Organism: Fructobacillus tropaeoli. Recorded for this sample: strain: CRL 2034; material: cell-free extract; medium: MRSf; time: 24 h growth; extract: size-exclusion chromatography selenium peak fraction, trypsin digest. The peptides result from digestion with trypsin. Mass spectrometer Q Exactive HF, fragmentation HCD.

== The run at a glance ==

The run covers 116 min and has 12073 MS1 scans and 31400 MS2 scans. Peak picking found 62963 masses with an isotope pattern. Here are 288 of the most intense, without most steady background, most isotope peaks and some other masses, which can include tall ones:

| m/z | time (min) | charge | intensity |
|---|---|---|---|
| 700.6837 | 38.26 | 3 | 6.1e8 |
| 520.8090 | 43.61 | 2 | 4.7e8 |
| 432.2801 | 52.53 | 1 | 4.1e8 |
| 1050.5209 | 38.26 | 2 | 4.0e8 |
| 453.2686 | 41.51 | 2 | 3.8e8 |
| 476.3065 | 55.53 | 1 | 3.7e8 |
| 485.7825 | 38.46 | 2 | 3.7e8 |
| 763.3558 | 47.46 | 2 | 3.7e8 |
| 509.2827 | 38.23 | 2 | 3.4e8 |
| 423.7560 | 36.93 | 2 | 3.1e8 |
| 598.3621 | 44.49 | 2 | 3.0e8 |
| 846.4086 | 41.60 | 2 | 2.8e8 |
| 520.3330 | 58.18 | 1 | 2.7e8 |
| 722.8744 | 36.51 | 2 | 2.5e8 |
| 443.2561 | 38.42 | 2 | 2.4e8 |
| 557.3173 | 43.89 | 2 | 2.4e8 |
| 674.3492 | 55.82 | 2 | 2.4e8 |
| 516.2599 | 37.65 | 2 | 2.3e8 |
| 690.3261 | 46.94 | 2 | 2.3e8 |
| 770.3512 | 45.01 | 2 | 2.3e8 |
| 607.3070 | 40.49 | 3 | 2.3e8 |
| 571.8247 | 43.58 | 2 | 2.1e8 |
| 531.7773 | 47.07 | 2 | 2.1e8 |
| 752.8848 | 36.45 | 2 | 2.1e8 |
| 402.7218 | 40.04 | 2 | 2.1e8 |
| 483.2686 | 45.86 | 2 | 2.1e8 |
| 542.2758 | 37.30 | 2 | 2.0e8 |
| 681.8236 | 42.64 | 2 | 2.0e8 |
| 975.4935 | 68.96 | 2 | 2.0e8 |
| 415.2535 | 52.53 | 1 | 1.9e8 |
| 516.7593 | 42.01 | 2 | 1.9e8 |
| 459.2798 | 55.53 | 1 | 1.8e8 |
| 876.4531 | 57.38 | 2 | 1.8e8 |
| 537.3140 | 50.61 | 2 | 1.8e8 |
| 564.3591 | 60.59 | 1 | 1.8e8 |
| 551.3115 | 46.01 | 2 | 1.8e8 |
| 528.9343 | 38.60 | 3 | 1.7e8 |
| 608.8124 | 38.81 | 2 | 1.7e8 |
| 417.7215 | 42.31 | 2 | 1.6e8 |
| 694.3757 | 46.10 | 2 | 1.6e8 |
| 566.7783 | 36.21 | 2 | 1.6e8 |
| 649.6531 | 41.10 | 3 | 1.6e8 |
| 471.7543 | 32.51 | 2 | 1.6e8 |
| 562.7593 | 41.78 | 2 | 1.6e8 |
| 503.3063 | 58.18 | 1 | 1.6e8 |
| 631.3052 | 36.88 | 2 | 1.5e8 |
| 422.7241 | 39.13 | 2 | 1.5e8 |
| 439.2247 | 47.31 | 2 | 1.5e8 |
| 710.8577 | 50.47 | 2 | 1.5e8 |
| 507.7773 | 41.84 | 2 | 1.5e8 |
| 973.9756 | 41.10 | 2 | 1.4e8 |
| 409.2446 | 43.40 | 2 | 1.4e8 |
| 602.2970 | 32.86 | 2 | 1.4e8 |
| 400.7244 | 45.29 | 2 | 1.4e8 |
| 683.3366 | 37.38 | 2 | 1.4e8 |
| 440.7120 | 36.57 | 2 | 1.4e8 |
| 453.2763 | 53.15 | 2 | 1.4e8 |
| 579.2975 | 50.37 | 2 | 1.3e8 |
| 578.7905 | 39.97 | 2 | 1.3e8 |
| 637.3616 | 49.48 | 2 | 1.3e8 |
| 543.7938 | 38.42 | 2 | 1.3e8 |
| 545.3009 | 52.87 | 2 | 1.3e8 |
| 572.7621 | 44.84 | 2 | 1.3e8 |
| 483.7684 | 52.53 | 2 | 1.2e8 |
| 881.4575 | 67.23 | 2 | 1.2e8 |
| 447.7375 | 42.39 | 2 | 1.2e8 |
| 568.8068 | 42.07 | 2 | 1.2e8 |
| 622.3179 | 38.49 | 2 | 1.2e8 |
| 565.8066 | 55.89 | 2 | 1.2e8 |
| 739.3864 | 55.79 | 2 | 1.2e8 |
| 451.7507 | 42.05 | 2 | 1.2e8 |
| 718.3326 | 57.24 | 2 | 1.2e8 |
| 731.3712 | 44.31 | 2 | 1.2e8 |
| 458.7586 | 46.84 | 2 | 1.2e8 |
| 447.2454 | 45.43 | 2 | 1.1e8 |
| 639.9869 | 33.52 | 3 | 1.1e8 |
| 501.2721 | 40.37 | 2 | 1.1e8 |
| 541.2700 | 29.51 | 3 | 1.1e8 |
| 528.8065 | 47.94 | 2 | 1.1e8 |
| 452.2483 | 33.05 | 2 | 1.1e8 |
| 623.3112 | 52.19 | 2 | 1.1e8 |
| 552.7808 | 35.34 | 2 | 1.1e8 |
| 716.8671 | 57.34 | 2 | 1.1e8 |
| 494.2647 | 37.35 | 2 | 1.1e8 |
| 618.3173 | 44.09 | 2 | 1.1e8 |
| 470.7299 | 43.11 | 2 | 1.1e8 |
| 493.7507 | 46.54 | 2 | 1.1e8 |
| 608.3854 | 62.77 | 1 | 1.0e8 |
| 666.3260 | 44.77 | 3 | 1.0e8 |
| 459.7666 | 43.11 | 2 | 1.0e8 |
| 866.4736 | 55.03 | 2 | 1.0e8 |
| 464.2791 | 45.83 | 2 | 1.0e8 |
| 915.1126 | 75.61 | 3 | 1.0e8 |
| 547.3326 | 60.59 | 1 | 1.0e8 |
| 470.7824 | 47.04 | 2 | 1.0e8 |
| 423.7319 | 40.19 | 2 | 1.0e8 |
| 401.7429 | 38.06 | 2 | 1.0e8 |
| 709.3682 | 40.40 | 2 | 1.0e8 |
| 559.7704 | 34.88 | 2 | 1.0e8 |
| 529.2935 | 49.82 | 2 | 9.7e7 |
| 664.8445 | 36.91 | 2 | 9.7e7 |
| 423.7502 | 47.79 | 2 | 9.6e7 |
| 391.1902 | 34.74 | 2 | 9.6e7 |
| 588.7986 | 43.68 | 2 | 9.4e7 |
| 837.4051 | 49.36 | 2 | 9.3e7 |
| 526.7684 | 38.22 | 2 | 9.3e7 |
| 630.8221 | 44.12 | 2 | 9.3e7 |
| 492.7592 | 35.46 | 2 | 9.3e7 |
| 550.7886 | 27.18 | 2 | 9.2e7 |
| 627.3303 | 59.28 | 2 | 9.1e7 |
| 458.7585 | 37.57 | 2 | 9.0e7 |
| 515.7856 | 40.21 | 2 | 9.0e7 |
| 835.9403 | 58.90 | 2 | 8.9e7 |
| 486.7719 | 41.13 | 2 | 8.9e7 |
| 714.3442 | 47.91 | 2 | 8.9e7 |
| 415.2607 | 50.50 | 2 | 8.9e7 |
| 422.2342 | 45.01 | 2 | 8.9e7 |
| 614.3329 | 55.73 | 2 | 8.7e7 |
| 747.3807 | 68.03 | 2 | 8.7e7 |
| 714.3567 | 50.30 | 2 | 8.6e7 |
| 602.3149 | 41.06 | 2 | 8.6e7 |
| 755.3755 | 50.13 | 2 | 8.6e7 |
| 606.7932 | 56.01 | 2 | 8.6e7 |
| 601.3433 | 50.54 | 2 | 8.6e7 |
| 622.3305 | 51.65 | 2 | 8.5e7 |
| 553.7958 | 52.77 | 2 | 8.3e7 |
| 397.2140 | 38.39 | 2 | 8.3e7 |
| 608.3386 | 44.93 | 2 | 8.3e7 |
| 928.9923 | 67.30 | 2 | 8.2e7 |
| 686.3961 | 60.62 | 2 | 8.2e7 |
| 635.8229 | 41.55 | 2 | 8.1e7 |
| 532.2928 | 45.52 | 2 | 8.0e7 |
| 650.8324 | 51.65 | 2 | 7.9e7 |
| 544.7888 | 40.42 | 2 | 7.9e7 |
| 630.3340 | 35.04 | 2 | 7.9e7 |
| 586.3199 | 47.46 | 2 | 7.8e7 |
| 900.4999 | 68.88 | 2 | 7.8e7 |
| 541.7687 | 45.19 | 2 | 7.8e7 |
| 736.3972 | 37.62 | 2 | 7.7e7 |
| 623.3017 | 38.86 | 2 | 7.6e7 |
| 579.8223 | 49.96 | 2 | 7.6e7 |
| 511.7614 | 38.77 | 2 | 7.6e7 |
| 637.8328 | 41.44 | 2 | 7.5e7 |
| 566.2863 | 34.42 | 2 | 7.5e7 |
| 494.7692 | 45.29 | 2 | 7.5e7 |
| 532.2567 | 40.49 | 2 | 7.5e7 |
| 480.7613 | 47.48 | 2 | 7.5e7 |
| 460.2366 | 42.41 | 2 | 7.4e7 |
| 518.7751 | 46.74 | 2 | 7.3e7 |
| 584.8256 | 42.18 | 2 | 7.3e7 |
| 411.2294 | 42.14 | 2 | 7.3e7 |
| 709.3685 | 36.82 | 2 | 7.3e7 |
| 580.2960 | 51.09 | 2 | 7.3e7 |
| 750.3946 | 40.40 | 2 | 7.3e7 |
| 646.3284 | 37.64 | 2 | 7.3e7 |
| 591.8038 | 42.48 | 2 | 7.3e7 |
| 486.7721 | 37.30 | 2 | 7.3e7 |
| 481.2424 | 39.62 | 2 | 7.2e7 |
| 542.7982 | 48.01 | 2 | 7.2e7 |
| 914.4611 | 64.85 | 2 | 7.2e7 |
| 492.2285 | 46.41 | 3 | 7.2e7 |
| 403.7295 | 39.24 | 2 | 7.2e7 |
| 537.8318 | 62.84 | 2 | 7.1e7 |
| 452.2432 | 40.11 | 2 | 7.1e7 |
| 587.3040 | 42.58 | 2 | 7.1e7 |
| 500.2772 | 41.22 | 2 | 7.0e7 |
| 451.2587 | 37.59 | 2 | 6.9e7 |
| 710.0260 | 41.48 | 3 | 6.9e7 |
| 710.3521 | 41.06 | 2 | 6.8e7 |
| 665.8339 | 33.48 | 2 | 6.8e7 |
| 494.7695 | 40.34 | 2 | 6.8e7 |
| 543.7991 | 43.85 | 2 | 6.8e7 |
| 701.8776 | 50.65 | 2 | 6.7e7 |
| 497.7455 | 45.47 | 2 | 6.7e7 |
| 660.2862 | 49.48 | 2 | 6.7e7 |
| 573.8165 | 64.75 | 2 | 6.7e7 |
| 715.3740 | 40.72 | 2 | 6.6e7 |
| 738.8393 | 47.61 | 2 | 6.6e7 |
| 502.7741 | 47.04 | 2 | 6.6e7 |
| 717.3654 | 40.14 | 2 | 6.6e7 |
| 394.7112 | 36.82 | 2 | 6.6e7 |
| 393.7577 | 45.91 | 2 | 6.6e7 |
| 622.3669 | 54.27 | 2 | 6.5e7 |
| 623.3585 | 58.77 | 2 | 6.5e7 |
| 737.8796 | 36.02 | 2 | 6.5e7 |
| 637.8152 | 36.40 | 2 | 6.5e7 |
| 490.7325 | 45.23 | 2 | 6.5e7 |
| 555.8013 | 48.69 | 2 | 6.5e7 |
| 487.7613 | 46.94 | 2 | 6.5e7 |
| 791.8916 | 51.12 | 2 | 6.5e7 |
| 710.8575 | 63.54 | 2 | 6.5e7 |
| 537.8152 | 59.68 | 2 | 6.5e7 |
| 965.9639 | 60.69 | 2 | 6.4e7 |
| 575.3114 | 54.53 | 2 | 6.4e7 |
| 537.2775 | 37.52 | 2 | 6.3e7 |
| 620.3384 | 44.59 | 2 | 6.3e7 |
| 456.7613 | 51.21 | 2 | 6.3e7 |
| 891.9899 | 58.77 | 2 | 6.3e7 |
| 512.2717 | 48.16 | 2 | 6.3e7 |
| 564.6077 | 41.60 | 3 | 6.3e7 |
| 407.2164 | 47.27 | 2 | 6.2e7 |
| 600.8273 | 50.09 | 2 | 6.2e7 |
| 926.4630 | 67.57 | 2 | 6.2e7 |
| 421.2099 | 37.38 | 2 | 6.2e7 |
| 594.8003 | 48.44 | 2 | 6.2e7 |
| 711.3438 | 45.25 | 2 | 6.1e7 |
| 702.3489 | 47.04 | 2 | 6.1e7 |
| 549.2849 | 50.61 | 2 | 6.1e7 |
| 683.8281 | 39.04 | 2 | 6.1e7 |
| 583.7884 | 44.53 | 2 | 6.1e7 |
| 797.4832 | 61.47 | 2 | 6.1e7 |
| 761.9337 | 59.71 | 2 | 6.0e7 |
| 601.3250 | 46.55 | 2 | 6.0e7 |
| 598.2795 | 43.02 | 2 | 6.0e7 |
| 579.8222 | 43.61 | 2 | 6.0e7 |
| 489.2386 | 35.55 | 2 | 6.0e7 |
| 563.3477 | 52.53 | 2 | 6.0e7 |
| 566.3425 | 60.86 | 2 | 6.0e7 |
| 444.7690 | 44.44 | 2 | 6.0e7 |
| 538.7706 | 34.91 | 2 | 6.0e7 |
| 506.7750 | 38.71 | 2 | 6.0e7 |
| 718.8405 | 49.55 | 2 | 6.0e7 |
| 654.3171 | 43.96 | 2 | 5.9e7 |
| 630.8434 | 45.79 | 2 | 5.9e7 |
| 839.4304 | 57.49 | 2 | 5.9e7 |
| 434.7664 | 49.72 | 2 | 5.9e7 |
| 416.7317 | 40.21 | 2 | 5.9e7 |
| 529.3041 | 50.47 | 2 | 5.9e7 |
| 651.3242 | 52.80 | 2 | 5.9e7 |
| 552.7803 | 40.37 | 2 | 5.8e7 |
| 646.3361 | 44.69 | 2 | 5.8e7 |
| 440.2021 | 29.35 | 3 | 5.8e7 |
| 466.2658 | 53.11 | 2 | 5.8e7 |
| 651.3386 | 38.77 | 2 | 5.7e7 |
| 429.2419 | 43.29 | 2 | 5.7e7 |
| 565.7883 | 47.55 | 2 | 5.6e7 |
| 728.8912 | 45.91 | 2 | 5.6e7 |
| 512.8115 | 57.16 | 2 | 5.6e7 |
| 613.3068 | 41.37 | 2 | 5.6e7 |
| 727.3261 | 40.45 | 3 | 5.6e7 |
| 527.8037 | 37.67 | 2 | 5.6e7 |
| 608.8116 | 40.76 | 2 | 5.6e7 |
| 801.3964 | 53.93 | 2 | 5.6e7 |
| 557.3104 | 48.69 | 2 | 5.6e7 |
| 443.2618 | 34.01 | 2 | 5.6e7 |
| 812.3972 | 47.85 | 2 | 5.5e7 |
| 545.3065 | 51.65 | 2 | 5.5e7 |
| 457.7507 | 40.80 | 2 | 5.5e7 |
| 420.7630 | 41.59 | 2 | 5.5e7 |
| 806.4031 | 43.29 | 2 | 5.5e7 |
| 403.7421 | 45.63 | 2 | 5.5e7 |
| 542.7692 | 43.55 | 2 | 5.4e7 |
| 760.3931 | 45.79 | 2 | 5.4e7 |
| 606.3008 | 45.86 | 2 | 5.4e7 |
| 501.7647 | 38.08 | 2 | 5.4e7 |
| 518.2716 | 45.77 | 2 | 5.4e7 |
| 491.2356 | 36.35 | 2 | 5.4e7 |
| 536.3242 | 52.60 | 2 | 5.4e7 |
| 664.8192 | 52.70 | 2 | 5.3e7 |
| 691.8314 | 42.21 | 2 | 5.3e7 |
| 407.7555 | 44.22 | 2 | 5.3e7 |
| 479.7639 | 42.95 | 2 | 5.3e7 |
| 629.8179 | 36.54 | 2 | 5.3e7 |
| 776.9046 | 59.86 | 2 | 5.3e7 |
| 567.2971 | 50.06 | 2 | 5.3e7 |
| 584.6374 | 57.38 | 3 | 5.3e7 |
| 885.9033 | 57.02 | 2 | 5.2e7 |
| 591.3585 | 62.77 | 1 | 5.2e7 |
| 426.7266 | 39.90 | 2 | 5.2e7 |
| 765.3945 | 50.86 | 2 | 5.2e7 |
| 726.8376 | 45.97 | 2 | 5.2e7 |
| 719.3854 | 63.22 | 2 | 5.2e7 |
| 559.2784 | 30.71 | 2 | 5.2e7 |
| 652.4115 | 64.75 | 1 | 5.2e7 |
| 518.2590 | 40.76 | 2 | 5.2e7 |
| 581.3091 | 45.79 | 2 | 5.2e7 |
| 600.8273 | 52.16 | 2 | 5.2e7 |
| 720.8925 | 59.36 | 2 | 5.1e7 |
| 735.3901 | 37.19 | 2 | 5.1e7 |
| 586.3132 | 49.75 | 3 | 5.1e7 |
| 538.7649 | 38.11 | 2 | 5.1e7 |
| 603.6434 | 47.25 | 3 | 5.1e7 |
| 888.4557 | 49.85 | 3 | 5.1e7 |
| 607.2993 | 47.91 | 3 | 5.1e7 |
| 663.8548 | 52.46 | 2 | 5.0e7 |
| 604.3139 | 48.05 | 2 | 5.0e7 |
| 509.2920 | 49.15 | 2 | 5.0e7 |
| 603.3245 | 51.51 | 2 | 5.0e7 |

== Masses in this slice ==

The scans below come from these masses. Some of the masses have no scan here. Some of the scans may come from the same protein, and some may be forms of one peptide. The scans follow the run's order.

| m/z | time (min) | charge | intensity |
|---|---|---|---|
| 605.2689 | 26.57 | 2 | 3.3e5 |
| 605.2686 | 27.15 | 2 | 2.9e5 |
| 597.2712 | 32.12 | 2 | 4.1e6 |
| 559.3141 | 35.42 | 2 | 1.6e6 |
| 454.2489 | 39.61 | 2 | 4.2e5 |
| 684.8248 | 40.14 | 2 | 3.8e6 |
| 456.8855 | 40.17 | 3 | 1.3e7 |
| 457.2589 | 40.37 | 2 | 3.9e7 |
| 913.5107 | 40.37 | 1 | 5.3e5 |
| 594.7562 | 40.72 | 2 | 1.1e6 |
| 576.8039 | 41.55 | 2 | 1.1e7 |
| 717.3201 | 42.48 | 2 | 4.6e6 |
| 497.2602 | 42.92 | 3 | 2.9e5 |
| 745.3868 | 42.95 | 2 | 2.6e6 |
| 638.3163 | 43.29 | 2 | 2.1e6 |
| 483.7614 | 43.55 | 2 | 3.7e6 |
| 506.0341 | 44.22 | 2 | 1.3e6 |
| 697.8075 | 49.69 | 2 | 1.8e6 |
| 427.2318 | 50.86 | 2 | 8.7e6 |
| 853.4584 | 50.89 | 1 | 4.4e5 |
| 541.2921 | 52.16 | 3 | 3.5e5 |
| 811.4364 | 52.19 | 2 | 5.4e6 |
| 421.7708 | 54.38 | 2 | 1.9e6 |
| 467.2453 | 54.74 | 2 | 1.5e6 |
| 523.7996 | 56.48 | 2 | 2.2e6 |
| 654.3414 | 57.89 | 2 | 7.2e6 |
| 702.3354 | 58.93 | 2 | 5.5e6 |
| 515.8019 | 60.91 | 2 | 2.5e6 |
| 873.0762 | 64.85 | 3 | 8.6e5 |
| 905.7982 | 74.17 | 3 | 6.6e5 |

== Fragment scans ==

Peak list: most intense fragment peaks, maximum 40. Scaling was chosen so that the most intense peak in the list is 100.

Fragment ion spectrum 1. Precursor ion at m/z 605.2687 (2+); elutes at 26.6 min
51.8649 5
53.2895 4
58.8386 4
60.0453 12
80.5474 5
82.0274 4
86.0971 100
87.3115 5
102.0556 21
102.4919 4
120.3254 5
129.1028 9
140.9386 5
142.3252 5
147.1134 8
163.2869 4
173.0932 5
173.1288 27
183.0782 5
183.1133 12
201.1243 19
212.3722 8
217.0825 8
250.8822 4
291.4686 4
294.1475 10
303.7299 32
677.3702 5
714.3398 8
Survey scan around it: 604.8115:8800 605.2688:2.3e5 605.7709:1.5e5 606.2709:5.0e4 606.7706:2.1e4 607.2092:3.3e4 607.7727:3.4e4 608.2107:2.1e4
Rank 1: LSEAEQEEM(+15.99)K, 0.90
Fragment assignments: 60.0453: Imm-S | 86.0971: Imm-L/I | 102.0556: Imm-E | 129.1028: y1-H2O | 147.1134: y1 | 173.1288: a2 | 183.1133: b2-H2O | 201.1243: b2 | 217.0825: int SE | 294.1475: y2

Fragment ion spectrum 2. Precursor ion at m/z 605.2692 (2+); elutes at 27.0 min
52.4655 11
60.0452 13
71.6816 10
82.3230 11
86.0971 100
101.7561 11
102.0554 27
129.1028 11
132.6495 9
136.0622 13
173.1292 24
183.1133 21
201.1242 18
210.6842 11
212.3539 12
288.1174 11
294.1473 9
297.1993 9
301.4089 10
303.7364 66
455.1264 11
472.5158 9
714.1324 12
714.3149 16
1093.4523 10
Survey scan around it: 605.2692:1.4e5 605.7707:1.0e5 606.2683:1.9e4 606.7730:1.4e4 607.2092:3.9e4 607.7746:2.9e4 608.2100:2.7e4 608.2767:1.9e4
Rank 1: LSEAEQEEM(+15.99)K, 0.60
Fragment assignments: 60.0452: Imm-S | 86.0971: Imm-L/I | 102.0554: Imm-E | 129.1028: y1-H2O | 173.1292: a2 | 183.1133: b2-H2O | 201.1242: b2 | 288.1174: int SEA | 294.1473: y2

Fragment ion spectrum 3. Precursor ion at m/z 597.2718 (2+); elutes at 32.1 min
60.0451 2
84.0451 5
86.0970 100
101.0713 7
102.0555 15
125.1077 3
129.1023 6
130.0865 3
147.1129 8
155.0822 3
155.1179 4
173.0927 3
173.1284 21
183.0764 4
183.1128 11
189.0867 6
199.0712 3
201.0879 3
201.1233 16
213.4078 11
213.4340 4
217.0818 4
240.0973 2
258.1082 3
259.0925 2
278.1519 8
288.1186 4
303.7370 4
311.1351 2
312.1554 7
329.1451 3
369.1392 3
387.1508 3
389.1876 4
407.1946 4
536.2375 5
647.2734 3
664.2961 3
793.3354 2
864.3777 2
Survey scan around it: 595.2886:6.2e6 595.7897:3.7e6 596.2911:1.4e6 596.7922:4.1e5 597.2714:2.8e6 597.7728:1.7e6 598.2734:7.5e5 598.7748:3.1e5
Relative to scan 1, this peptide measures about 15.99 Da lighter. Recurring here: that scan's b2 and y1. Moved by the same mass: scan 1's y2 to 278.1519.
Rank 1: LSEAEQEEMK, 0.99
Fragment assignments: 60.0451: Imm-S | 84.0451: Imm-E-H2O | 86.0970: Imm-L/I | 101.0713: Imm-Q | 102.0555: Imm-E | 129.1023: y1-H2O | 130.0865: y1-NH3 | 147.1129: y1 | 173.0927: int EA-CO | 173.1284: a2 | 183.0764: int EA-H2O | 183.1128: b2-H2O | 189.0867: int SE-CO | 199.0712: int SE-H2O | 201.0879: int EA | 201.1233: b2 | 217.0818: int SE | 240.0973: int EQ-H2O | 258.1082: int EQ | 259.0925: int EE | 278.1519: y2 | 288.1186: int SEA | 311.1351: int AEQ-H2O | 312.1554: b3-H2O | 329.1451: int AEQ | 369.1392: int EQE-H2O | 387.1508: int EQE | 389.1876: y3-H2O | 407.1946: y3 | 536.2375: y4 | 647.2734: y5-NH3 | 664.2961: y5 | 793.3354: y6 | 864.3777: y7

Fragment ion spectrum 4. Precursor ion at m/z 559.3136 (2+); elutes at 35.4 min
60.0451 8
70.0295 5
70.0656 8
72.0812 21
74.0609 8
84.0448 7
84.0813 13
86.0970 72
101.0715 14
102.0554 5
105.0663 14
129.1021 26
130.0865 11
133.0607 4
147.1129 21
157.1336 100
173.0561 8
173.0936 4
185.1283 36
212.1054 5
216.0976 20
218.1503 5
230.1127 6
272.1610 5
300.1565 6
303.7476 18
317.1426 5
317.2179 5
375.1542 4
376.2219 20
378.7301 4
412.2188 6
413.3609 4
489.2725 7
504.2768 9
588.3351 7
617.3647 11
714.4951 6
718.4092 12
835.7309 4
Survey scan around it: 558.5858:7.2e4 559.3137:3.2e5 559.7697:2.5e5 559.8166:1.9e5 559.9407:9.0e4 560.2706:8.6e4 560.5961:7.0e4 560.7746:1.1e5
Rank 1: ALSQTLQTQK, 0.99
Fragment assignments: 60.0451: Imm-S | 74.0609: Imm-T | 84.0448: Imm-Q-NH3 | 84.0813: Imm-K-NH3 | 86.0970: Imm-L/I | 101.0715: Imm-Q | 129.1021: y1-H2O | 130.0865: y1-NH3 | 147.1129: y1 | 157.1336: a2 | 185.1283: b2 | 212.1054: int QT-H2O | 216.0976: int SQ | 230.1127: int QT | 272.1610: b3 | 376.2219: y3 | 504.2768: y4 | 617.3647: y5 | 718.4092: y6

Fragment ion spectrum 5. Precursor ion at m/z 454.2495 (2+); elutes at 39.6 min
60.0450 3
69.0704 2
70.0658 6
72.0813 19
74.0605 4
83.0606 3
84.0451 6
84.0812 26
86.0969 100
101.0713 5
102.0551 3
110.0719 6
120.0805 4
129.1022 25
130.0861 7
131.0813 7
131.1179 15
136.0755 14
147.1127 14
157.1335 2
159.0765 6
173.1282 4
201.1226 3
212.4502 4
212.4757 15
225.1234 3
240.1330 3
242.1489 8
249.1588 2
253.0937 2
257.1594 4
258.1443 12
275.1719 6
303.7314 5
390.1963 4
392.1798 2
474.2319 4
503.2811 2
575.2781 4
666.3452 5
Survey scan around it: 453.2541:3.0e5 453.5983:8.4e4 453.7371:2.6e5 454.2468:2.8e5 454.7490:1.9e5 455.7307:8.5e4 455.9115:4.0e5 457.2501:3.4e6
Rank 1: LQYLDQK, 0.90
Fragment assignments: 84.0451: Imm-Q-NH3 | 84.0812: Imm-K-NH3 | 86.0969: Imm-L/I | 101.0713: Imm-Q | 129.1022: y1-H2O | 130.0861: y1-NH3 | 136.0755: Imm-Y | 147.1127: y1 | 225.1234: b2-NH3 | 242.1489: b2 | 257.1594: y2-H2O | 258.1443: y2-NH3 | 275.1719: y2 | 390.1963: y3 | 392.1798: int YLD | 503.2811: y4 | 666.3452: y5

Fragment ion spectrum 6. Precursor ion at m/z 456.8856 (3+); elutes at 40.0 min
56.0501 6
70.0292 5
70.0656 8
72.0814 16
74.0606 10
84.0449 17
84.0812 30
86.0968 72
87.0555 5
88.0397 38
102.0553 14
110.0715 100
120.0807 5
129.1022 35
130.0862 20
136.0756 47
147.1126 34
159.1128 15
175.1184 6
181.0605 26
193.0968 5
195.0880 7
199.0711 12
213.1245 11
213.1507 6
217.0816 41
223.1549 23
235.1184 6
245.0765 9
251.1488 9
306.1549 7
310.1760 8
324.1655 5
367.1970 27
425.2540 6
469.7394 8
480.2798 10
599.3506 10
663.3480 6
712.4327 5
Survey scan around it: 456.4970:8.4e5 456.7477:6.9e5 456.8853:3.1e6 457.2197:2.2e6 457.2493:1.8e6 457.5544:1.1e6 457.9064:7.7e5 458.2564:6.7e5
Rank 1: DESVHGTYIGYK, 0.99
Fragment assignments: 72.0814: Imm-V | 74.0606: y1++ | 84.0449: Imm-E-H2O | 84.0812: Imm-K-NH3 | 86.0968: Imm-L/I | 88.0397: a1 | 102.0553: Imm-E | 110.0715: Imm-H | 129.1022: y1-H2O | 130.0862: y1-NH3 | 136.0756: Imm-Y | 147.1126: y1 | 195.0880: int HG | 217.0816: a2 | 245.0765: b2 | 306.1549: int SVH-H2O | 310.1760: y2 | 324.1655: int SVH | 367.1970: y3 | 469.7394: y8++ | 480.2798: y4

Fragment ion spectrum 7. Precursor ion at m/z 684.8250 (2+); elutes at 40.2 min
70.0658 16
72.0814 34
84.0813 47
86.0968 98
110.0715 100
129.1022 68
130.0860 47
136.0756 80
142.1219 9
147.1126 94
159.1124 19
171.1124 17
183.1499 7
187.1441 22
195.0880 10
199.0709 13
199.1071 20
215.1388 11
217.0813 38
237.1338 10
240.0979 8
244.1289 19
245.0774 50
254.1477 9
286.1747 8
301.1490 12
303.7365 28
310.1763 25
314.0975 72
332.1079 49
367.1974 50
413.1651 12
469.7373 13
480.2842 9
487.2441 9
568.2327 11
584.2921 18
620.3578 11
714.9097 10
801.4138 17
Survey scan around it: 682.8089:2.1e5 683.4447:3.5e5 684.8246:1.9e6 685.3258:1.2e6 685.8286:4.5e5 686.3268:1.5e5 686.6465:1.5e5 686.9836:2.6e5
The same neutral mass as scan 6, in a different charge state and at about the same time. Shared peaks include that scan's b2, y1, y2, y3, y4 and y8++.
Rank 1: DESVHGTYIGYK, 0.99
Fragment assignments: 72.0814: Imm-V | 84.0813: Imm-K-NH3 | 86.0968: Imm-L/I | 110.0715: Imm-H | 129.1022: y1-H2O | 130.0860: y1-NH3 | 136.0756: Imm-Y | 147.1126: y1 | 171.1124: int IG | 195.0880: int HG | 217.0813: a2 | 237.1338: int VH | 245.0774: b2 | 310.1763: y2 | 314.0975: b3-H2O | 332.1079: b3 | 367.1974: y3 | 413.1651: b4-H2O | 469.7373: y8++ | 480.2842: y4 | 568.2327: b5 | 801.4138: y7

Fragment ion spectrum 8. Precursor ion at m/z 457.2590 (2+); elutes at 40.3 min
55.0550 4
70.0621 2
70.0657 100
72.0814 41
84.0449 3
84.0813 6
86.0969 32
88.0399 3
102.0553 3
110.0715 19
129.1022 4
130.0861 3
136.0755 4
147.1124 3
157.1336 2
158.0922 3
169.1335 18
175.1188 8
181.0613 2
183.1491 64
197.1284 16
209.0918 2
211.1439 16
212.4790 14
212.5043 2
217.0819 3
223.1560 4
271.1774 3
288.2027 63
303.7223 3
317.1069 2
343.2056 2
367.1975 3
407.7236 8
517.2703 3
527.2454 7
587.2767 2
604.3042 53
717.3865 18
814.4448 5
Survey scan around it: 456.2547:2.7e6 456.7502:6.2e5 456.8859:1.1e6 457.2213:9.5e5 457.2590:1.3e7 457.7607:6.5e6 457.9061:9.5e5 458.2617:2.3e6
Rank 1: VPISNDLR, 0.99
Fragment assignments: 70.0657: Imm-P | 72.0814: Imm-V | 86.0969: Imm-L/I | 88.0399: Imm-D | 158.0922: y1-NH3 | 169.1335: a2 | 175.1188: y1 | 183.1491: int PI-CO | 197.1284: b2 | 211.1439: int PI | 271.1774: y2-NH3 | 288.2027: y2 | 317.1069: int SND | 407.7236: y7++ | 517.2703: y4 | 527.2454: int PISND | 587.2767: y5-NH3 | 604.3042: y5 | 717.3865: y6 | 814.4448: y7

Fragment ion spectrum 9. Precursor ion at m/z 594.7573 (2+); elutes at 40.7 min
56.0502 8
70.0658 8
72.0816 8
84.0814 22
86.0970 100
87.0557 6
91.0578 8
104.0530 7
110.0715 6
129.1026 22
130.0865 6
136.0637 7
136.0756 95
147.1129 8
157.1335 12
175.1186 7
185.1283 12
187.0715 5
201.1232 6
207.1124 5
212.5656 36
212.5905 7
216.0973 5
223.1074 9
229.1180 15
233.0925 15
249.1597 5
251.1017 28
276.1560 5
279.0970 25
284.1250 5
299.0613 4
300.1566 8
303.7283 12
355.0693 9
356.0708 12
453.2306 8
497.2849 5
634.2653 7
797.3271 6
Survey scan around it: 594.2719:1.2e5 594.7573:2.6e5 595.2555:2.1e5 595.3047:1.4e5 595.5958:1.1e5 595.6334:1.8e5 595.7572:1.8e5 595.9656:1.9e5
Rank 1: YDLYDNEEK, 0.85
Fragment assignments: 84.0814: Imm-K-NH3 | 86.0970: Imm-L/I | 87.0557: Imm-N | 129.1026: y1-H2O | 130.0865: y1-NH3 | 136.0756: Imm-Y | 147.1129: y1 | 201.1232: int DL-CO | 229.1180: int DL | 251.1017: a2 | 276.1560: y2 | 279.0970: b2 | 634.2653: y5 | 797.3271: y6

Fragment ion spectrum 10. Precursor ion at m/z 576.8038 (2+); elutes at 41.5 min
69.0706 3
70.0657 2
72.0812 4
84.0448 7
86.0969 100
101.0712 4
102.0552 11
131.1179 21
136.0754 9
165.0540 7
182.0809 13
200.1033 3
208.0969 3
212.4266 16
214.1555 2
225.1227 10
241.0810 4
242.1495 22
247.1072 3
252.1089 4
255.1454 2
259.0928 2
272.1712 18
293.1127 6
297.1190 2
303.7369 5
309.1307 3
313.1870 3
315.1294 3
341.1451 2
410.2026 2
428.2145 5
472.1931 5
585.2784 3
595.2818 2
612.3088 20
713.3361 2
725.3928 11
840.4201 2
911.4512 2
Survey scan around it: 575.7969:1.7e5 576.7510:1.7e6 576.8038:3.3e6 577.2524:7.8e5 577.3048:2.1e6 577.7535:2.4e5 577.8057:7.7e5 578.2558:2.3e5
Rank 1: IQADLPNEPR, 0.99
Fragment assignments: 70.0657: Imm-P | 84.0448: Imm-E-H2O | 86.0969: Imm-L/I | 101.0712: Imm-Q | 102.0552: Imm-E | 200.1033: int QA | 214.1555: a2 | 225.1227: b2-NH3 | 242.1495: b2 | 255.1454: y2-NH3 | 272.1712: y2 | 313.1870: b3 | 315.1294: int QAD | 341.1451: int PNE | 410.2026: b4-H2O | 428.2145: b4 | 595.2818: y5-NH3 | 612.3088: y5 | 725.3928: y6 | 840.4201: y7 | 911.4512: y8
Likely co-fragmented peptide: NHGYIQEEY, 2+, precursor 576.75. Ions: 182.0809: y1 | 252.1089: b2 | 309.1307: b3 | 472.1931: b4 | 585.2784: b5 | 713.3361: b6

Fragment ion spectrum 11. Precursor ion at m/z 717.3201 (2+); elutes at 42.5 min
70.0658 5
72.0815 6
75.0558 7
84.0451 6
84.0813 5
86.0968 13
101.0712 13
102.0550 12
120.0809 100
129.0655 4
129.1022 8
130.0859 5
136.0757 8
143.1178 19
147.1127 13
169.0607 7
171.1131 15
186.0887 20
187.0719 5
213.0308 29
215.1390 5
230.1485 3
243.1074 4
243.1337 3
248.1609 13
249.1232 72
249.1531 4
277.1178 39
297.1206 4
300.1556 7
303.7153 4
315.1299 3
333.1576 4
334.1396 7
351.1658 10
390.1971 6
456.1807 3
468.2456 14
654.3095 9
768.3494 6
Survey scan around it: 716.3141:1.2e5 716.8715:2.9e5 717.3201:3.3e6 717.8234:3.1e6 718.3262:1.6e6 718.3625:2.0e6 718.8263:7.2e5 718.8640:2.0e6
Rank 1: FEGQGFNGEGYTK, 0.99
Fragment assignments: 84.0451: Imm-E-H2O | 84.0813: Imm-K-NH3 | 101.0712: Imm-Q | 102.0550: Imm-E | 120.0809: Imm-F | 129.1022: y1-H2O | 130.0859: y1-NH3 | 136.0757: Imm-Y | 147.1127: y1 | 169.0607: int EG-H2O | 186.0887: int GQ | 187.0719: int EG | 230.1485: y2-H2O | 243.1074: int GQG | 248.1609: y2 | 249.1232: a2 | 277.1178: b2 | 297.1206: int EGQ-H2O | 315.1299: int EGQ | 333.1576: int QGF | 334.1396: b3 | 468.2456: y4 | 654.3095: y6 | 768.3494: y7

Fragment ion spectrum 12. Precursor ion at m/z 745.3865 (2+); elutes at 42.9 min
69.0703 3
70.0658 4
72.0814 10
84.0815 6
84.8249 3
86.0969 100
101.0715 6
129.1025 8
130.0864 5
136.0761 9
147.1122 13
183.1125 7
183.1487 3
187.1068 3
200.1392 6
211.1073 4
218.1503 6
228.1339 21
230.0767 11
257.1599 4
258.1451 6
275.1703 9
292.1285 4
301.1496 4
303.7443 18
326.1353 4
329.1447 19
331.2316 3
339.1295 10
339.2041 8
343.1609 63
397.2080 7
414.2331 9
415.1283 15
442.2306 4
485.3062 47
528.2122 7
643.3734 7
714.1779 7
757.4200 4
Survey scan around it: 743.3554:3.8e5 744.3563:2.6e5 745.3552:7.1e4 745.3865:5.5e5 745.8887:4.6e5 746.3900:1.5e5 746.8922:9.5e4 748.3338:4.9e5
Rank 1: INDVYQNGTPLQK, 0.99
Fragment assignments: 70.0658: Imm-P | 72.0814: Imm-V | 84.0815: Imm-K-NH3 | 86.0969: Imm-L/I | 101.0715: Imm-Q | 129.1025: y1-H2O | 130.0864: y1-NH3 | 136.0761: Imm-Y | 147.1122: y1 | 200.1392: a2 | 211.1073: b2-NH3 | 228.1339: b2 | 230.0767: int ND | 257.1599: y2-H2O | 258.1451: y2-NH3 | 275.1703: y2 | 292.1285: int YQ | 326.1353: b3-NH3 | 329.1447: int NDV | 339.2041: int PLQ | 343.1609: b3 | 414.2331: a4 | 442.2306: b4 | 485.3062: y4 | 643.3734: y6 | 757.4200: y7

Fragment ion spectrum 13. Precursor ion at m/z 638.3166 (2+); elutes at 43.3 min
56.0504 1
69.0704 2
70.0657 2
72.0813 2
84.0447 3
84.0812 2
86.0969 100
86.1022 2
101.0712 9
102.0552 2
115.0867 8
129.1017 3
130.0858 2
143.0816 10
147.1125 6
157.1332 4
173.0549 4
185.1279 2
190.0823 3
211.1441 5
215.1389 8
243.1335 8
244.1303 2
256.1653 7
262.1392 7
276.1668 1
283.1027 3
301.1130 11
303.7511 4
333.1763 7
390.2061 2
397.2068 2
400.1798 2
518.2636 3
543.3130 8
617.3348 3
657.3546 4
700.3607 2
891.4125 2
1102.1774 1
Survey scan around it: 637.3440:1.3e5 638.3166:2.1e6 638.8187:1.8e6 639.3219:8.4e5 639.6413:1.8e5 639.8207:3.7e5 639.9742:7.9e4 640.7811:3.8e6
Rank 1: KYPEAYDVYK, 0.60
Fragment assignments: 70.0657: Imm-P | 72.0813: Imm-V | 84.0447: Imm-E-H2O | 84.0812: Imm-K-NH3 | 102.0552: Imm-E | 129.1017: y1-H2O | 130.0858: y1-NH3 | 147.1125: y1 | 518.2636: b4

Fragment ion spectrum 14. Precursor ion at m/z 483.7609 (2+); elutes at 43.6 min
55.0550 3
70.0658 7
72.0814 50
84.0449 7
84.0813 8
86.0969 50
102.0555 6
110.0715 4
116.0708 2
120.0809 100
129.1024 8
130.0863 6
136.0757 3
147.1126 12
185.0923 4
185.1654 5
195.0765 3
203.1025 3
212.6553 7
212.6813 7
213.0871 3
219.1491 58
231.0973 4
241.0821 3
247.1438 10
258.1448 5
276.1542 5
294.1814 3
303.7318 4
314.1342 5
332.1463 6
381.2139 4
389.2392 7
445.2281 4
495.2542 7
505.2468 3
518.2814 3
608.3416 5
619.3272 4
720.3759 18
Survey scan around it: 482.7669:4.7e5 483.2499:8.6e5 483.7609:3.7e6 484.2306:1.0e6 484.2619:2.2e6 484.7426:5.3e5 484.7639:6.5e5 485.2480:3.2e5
Rank 1: FVTTELEK, 0.99
Fragment assignments: 72.0814: Imm-V | 84.0449: Imm-E-H2O | 84.0813: Imm-K-NH3 | 86.0969: Imm-L/I | 102.0555: Imm-E | 120.0809: Imm-F | 129.1024: y1-H2O | 130.0863: y1-NH3 | 147.1126: y1 | 185.0923: int TT-H2O | 203.1025: int TT | 213.0871: int TE-H2O | 219.1491: a2 | 231.0973: int TE | 247.1438: b2 | 258.1448: y2-H2O | 276.1542: y2 | 314.1342: int TTE-H2O | 332.1463: int TTE | 389.2392: y3 | 445.2281: int TTEL | 518.2814: y4 | 619.3272: y5 | 720.3759: y6

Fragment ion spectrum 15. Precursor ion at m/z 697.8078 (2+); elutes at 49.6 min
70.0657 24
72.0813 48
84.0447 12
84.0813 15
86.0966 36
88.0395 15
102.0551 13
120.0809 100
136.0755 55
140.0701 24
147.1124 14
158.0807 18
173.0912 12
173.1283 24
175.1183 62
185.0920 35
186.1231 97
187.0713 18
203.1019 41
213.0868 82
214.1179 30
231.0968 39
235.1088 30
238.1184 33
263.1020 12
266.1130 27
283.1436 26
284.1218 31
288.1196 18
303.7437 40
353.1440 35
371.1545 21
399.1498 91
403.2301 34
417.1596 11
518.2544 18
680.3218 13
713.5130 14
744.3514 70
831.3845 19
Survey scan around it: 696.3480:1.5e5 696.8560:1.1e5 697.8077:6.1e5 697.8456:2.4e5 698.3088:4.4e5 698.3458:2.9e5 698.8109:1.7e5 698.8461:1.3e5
Rank 1: ETADFSPEDLDR, 0.99
Fragment assignments: 70.0657: Imm-P | 84.0447: Imm-E-H2O | 86.0966: Imm-L/I | 88.0395: Imm-D | 102.0551: a1 | 120.0809: Imm-F | 173.0912: int TA | 175.1183: y1 | 185.0920: int SP | 187.0713: int AD | 203.1019: a2 | 213.0868: b2-H2O | 231.0968: b2 | 235.1088: int FS | 263.1020: int DF | 284.1218: b3-H2O | 288.1196: int TAD | 399.1498: b4-H2O | 403.2301: y3 | 417.1596: b4 | 518.2544: y4 | 744.3514: y6 | 831.3845: y7

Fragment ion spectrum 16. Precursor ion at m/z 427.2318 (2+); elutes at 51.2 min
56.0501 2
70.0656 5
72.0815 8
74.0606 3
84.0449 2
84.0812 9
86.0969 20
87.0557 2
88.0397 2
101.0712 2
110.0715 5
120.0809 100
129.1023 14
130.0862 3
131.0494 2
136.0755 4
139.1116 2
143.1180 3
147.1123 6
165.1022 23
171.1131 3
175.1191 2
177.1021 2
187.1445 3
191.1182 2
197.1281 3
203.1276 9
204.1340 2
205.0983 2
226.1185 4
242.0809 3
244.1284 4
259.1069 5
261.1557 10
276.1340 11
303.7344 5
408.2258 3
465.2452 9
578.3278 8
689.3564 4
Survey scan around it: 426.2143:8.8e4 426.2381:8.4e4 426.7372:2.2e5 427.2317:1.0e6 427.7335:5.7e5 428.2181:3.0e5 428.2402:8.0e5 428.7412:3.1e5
Rank 1: FQIGFNK, 0.99
Fragment assignments: 84.0449: Imm-Q-NH3 | 84.0812: Imm-K-NH3 | 86.0969: Imm-L/I | 87.0557: Imm-N | 101.0712: Imm-Q | 120.0809: Imm-F | 129.1023: y1-H2O | 130.0862: y1-NH3 | 143.1180: int IG-CO | 147.1123: y1 | 171.1131: int IG | 177.1021: int GF-CO | 205.0983: int GF | 244.1284: y2-NH3 | 259.1069: b2-NH3 | 261.1557: y2 | 276.1340: b2 | 408.2258: y3 | 465.2452: y4 | 578.3278: y5 | 689.3564: y6-NH3

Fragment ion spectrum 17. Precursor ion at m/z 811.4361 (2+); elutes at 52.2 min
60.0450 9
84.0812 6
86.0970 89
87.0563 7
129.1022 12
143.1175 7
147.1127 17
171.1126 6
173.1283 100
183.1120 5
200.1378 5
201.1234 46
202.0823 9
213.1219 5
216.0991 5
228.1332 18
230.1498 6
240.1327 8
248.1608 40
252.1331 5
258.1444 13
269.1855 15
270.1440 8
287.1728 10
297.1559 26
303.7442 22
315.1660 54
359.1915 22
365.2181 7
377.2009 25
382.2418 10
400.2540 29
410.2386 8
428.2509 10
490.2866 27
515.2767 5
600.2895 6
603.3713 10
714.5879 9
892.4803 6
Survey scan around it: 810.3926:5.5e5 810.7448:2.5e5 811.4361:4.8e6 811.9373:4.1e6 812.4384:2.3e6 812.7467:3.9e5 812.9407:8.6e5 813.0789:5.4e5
Rank 1: SLGGLSNTSTTIIETK, 0.99
Fragment assignments: 60.0450: a1 | 84.0812: Imm-K-NH3 | 86.0970: Imm-L/I | 87.0563: Imm-N | 129.1022: y1-H2O | 143.1175: int LG-CO | 147.1127: y1 | 171.1126: int LG | 173.1283: a2 | 183.1120: b2-H2O | 201.1234: b2 | 202.0823: int SN | 216.0991: int NT | 228.1332: int LGG | 230.1498: a3 | 240.1327: b3-H2O | 248.1608: y2 | 258.1444: b3 | 287.1728: a4 | 297.1559: b4-H2O | 315.1660: b4 | 359.1915: y3-H2O | 377.2009: y3 | 400.2540: a5 | 410.2386: b5-H2O | 428.2509: b5 | 490.2866: y4 | 515.2767: b6 | 603.3713: y5

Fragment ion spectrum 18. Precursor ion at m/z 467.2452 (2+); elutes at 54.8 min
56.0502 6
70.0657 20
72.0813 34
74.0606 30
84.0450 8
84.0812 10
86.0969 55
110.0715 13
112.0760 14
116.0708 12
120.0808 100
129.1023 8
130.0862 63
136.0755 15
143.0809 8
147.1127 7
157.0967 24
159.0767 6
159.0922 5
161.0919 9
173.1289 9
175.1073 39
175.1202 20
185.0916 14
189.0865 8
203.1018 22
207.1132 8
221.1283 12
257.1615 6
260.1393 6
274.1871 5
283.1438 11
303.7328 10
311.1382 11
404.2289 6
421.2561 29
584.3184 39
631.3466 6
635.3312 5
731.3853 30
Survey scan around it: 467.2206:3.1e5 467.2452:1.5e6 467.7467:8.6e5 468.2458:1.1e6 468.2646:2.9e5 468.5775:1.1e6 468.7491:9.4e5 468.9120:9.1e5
Rank 1: TTFYFVR, 0.98
Fragment assignments: 72.0813: Imm-V | 74.0606: a1 | 120.0808: Imm-F | 136.0755: Imm-Y | 175.1073: a2 | 175.1202: y1 | 185.0916: b2-H2O | 203.1018: b2 | 257.1615: y2-NH3 | 274.1871: y2 | 283.1438: int FY-CO | 311.1382: int FY | 404.2289: y3-NH3 | 421.2561: y3 | 584.3184: y4 | 731.3853: y5

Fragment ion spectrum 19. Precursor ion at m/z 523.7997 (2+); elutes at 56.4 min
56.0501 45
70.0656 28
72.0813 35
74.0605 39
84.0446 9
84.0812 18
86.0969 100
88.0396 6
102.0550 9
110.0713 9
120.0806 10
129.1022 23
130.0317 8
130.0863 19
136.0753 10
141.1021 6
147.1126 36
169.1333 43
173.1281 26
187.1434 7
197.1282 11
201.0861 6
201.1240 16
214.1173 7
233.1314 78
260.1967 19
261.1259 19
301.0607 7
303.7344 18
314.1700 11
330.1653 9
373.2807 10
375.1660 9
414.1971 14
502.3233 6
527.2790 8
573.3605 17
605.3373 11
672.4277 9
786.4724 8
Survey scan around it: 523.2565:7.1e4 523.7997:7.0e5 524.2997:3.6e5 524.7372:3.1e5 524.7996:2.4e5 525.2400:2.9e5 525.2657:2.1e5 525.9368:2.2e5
Rank 1: M(+15.99)LNVAEIIK, 0.99
Fragment assignments: 72.0813: Imm-V | 84.0446: Imm-E-H2O | 84.0812: Imm-K-NH3 | 86.0969: Imm-L/I | 102.0550: Imm-E | 129.1022: y1-H2O | 130.0863: y1-NH3 | 147.1126: y1 | 197.1282: b2-CH4SO | 201.0861: int AE | 214.1173: int NV | 233.1314: a2 | 260.1967: y2 | 261.1259: b2 | 314.1700: int AEI | 373.2807: y3 | 375.1660: b3 | 414.1971: int NVAE | 502.3233: y4 | 573.3605: y5 | 672.4277: y6 | 786.4724: y7

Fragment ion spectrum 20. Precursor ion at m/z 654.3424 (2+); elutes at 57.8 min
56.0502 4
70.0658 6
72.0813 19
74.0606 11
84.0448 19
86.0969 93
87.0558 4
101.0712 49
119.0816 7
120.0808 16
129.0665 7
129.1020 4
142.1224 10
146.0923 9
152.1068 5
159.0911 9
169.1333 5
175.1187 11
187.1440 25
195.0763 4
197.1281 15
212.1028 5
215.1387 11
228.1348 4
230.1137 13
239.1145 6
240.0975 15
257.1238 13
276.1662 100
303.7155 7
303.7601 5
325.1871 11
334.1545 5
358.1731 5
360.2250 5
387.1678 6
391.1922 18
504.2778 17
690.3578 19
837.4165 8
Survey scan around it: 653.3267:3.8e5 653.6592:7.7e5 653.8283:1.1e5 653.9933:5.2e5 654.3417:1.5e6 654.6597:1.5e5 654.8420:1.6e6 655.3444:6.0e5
Rank 1: LTQQFWLDTR, 0.99
Fragment assignments: 74.0606: Imm-T | 84.0448: Imm-Q-NH3 | 86.0969: Imm-L/I | 101.0712: Imm-Q | 120.0808: Imm-F | 159.0911: Imm-W | 175.1187: y1 | 187.1440: a2 | 197.1281: b2-H2O | 212.1028: int TQ-H2O | 215.1387: b2 | 230.1137: int TQ | 257.1238: int QQ | 276.1662: y2 | 325.1871: b3-H2O | 334.1545: int FW | 358.1731: int TQQ | 391.1922: y3 | 504.2778: y4 | 690.3578: y5 | 837.4165: y6

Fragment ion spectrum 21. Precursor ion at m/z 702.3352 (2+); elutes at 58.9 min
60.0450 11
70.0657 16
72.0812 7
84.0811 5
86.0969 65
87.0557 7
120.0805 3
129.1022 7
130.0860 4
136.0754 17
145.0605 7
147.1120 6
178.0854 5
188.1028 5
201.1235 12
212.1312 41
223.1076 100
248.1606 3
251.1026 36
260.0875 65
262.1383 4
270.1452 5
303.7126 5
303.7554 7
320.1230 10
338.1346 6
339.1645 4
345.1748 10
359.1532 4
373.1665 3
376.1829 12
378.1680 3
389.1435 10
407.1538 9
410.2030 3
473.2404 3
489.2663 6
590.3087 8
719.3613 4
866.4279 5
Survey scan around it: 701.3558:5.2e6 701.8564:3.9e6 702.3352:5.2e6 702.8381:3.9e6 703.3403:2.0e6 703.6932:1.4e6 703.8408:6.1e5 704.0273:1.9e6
Rank 1: SYSSIFETLNDK, 0.99
Fragment assignments: 60.0450: a1 | 84.0811: Imm-K-NH3 | 86.0969: Imm-L/I | 87.0557: Imm-N | 120.0805: Imm-F | 129.1022: y1-H2O | 130.0860: y1-NH3 | 136.0754: Imm-Y | 147.1120: y1 | 201.1235: int SI | 223.1076: a2 | 251.1026: b2 | 262.1383: y2 | 320.1230: b3-H2O | 338.1346: b3 | 359.1532: y3-NH3 | 376.1829: y3 | 378.1680: int FET | 407.1538: b4-H2O | 489.2663: y4 | 590.3087: y5 | 719.3613: y6 | 866.4279: y7

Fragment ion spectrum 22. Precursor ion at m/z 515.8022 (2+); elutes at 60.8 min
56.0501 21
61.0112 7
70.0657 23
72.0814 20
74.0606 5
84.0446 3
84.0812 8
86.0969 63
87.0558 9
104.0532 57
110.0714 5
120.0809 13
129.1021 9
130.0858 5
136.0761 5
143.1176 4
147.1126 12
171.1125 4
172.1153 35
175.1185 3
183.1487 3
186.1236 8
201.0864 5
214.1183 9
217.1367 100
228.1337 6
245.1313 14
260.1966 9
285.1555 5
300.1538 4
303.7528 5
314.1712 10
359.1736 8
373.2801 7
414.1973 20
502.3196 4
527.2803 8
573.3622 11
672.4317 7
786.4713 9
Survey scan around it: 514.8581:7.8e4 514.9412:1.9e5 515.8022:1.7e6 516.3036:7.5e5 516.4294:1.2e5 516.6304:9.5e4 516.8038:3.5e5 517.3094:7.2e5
Against scan 19, the neutral mass is about 16.00 Da lighter. Shared peaks include that scan's y1, y2, y3, y4, y5, y6 and y7. Shifted by that mass: that scan's b2 to 245.1313, b3 to 359.1736.
Rank 1: MLNVAEIIK, 0.99
Fragment assignments: 72.0814: Imm-V | 84.0446: Imm-E-H2O | 84.0812: Imm-K-NH3 | 86.0969: Imm-L/I | 87.0558: Imm-N | 104.0532: Imm-M | 129.1021: y1-H2O | 130.0858: y1-NH3 | 143.1176: int VA-CO | 147.1126: y1 | 171.1125: int VA | 186.1236: int NV-CO | 201.0864: int AE | 214.1183: int NV | 217.1367: a2 | 228.1337: int LN | 245.1313: b2 | 260.1966: y2 | 285.1555: int NVA | 300.1538: int VAE | 314.1712: int AEI | 359.1736: b3 | 373.2801: y3 | 414.1973: int NVAE | 502.3196: y4 | 573.3622: y5 | 672.4317: y6 | 786.4713: y7

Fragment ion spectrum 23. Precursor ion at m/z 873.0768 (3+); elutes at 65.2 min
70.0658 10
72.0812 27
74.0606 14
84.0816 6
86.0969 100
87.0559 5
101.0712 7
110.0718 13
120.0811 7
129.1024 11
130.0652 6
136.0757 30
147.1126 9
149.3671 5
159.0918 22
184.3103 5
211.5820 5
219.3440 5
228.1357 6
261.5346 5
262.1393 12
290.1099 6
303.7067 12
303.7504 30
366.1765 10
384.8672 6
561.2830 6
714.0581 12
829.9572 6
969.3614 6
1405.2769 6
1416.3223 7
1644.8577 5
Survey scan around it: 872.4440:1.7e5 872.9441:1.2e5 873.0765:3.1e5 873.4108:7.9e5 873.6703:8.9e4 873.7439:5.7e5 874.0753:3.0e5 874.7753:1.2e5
Rank 1: VEHVNNGSYTAINWNDIEDALDK, 0.60
Fragment assignments: 72.0812: Imm-V | 74.0606: y1++ | 84.0816: Imm-K-NH3 | 86.0969: Imm-L/I | 87.0559: Imm-N | 110.0718: Imm-H | 129.1024: y1-H2O | 136.0757: Imm-Y | 147.1126: y1 | 159.0918: Imm-W | 228.1357: int IN | 262.1393: y2 | 366.1765: b3 | 561.2830: y5

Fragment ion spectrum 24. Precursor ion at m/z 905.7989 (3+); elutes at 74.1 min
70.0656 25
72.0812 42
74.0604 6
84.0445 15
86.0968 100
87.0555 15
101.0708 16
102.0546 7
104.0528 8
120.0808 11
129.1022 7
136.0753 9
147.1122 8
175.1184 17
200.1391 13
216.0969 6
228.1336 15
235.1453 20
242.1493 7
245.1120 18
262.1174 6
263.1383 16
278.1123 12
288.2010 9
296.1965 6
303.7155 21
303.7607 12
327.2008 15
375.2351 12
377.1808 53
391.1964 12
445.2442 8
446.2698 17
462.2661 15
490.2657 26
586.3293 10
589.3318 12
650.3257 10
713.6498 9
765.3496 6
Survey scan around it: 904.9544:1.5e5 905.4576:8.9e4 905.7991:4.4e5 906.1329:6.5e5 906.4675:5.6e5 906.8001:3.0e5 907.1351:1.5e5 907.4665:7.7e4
Rank 1: VYNLVFGGLTTLDTLQSQDGM(+15.99)ASLR, 0.90
Fragment assignments: 72.0812: Imm-V | 74.0604: Imm-T | 84.0445: Imm-Q-NH3 | 86.0968: Imm-L/I | 87.0555: Imm-N | 101.0708: Imm-Q | 104.0528: Imm-M | 120.0808: Imm-F | 136.0753: Imm-Y | 175.1184: y1 | 200.1391: int NL-CO | 216.0969: int QS | 228.1336: int NL | 235.1453: a2 | 242.1493: int LQ | 262.1174: int FGG | 263.1383: b2 | 278.1123: int YN | 288.2010: y2 | 327.2008: int NLV | 375.2351: y3 | 377.1808: b3 | 391.1964: int YNL | 446.2698: y4 | 462.2661: a4 | 490.2657: b4 | 586.3293: y6-CH4SO | 589.3318: b5 | 650.3257: y6 | 765.3496: y7

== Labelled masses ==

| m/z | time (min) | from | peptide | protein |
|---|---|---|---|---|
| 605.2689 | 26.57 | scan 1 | LSEAEQEEM(+15.99)K | nrdF |
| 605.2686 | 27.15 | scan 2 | LSEAEQEEM(+15.99)K (uncertain) | nrdF, if the peptide is right |
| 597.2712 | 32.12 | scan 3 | LSEAEQEEMK | nrdF |
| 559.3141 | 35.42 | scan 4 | ALSQTLQTQK | NhaP-type Na+/H+ or K+/H+ antiporter (NhaP) (A0ABN9Z0E4) |
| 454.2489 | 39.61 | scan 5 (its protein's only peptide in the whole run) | LQYLDQK | Amino acid:H+ symporter family (PotE) (A0ABN9YVY6) (rests on one peptide) |
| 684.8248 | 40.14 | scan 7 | DESVHGTYIGYK | nrdF |
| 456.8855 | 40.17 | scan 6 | DESVHGTYIGYK | nrdF |
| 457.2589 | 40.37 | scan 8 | VPISNDLR | nrdF |
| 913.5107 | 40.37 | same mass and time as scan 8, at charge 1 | VPISNDLR | nrdF |
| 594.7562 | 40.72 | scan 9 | YDLYDNEEK | nrdF |
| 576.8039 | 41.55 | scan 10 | IQADLPNEPR | Broad specificity phosphatase PhoE (PhoE) (A0A3F3GWN5) |
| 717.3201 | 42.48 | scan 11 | FEGQGFNGEGYTK | Broad specificity phosphatase PhoE (PhoE) (A0A3F3GWN5) |
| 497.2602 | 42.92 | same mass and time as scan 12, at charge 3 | INDVYQNGTPLQK | nrdF |
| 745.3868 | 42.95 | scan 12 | INDVYQNGTPLQK | nrdF |
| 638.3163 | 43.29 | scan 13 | KYPEAYDVYK (uncertain) | Broad specificity phosphatase PhoE (PhoE) (A0A3F3GWN5), if the peptide is right |
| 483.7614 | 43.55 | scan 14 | FVTTELEK | NhaP-type Na+/H+ or K+/H+ antiporter (NhaP) (A0ABN9Z0E4) |
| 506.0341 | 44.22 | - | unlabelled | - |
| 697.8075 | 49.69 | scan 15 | ETADFSPEDLDR | NhaP-type Na+/H+ or K+/H+ antiporter (NhaP) (A0ABN9Z0E4) |
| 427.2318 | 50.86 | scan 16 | FQIGFNK | nrdF |
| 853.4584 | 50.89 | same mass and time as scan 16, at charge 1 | FQIGFNK | nrdF |
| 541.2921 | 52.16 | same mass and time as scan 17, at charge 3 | SLGGLSNTSTTIIETK | Broad specificity phosphatase PhoE (PhoE) (A0A3F3GWN5) |
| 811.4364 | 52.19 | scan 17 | SLGGLSNTSTTIIETK | Broad specificity phosphatase PhoE (PhoE) (A0A3F3GWN5) |
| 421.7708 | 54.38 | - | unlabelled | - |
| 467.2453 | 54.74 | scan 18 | TTFYFVR | Broad specificity phosphatase PhoE (PhoE) (A0A3F3GWN5) |
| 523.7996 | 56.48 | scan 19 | M(+15.99)LNVAEIIK | nrdF |
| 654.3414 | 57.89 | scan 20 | LTQQFWLDTR | nrdF |
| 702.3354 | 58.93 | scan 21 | SYSSIFETLNDK | nrdF |
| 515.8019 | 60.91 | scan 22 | MLNVAEIIK | nrdF |
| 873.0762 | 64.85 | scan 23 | VEHVNNGSYTAINWNDIEDALDK (uncertain) | nrdF, if the peptide is right |
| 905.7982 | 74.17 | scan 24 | VYNLVFGGLTTLDTLQSQDGM(+15.99)ASLR | nrdF |

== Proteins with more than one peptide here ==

- Scans 1, 3, 6, 7, 8, 9, 12, 16, 19, 20, 21, 22 and 24: 10 peptides of ribonucleoside-diphosphate reductase (nrdF, A0A3F3HC31). These scans cover residues 30-47, 60-84, 109-120, 143-155, 183-191, 196-224 and 232-240 of its 324 residues. Scans 2 and 23 may belong here too.
- Scans 4, 14 and 15: 3 peptides of NhaP-type Na+/H+ or K+/H+ antiporter (NhaP) (R53137_KAKDMLNK_01323, A0ABN9Z0E4). These scans cover residues 415-426, 451-460 and 654-661 of its 692 residues.
- Scans 10, 11, 17 and 18: 4 peptides of Broad specificity phosphatase PhoE (PhoE) (FTRO_0012160, A0A3F3GWN5). These scans cover residues 2-8, 67-76, 117-129 and 176-191 of its 217 residues. Scan 13 may belong here too.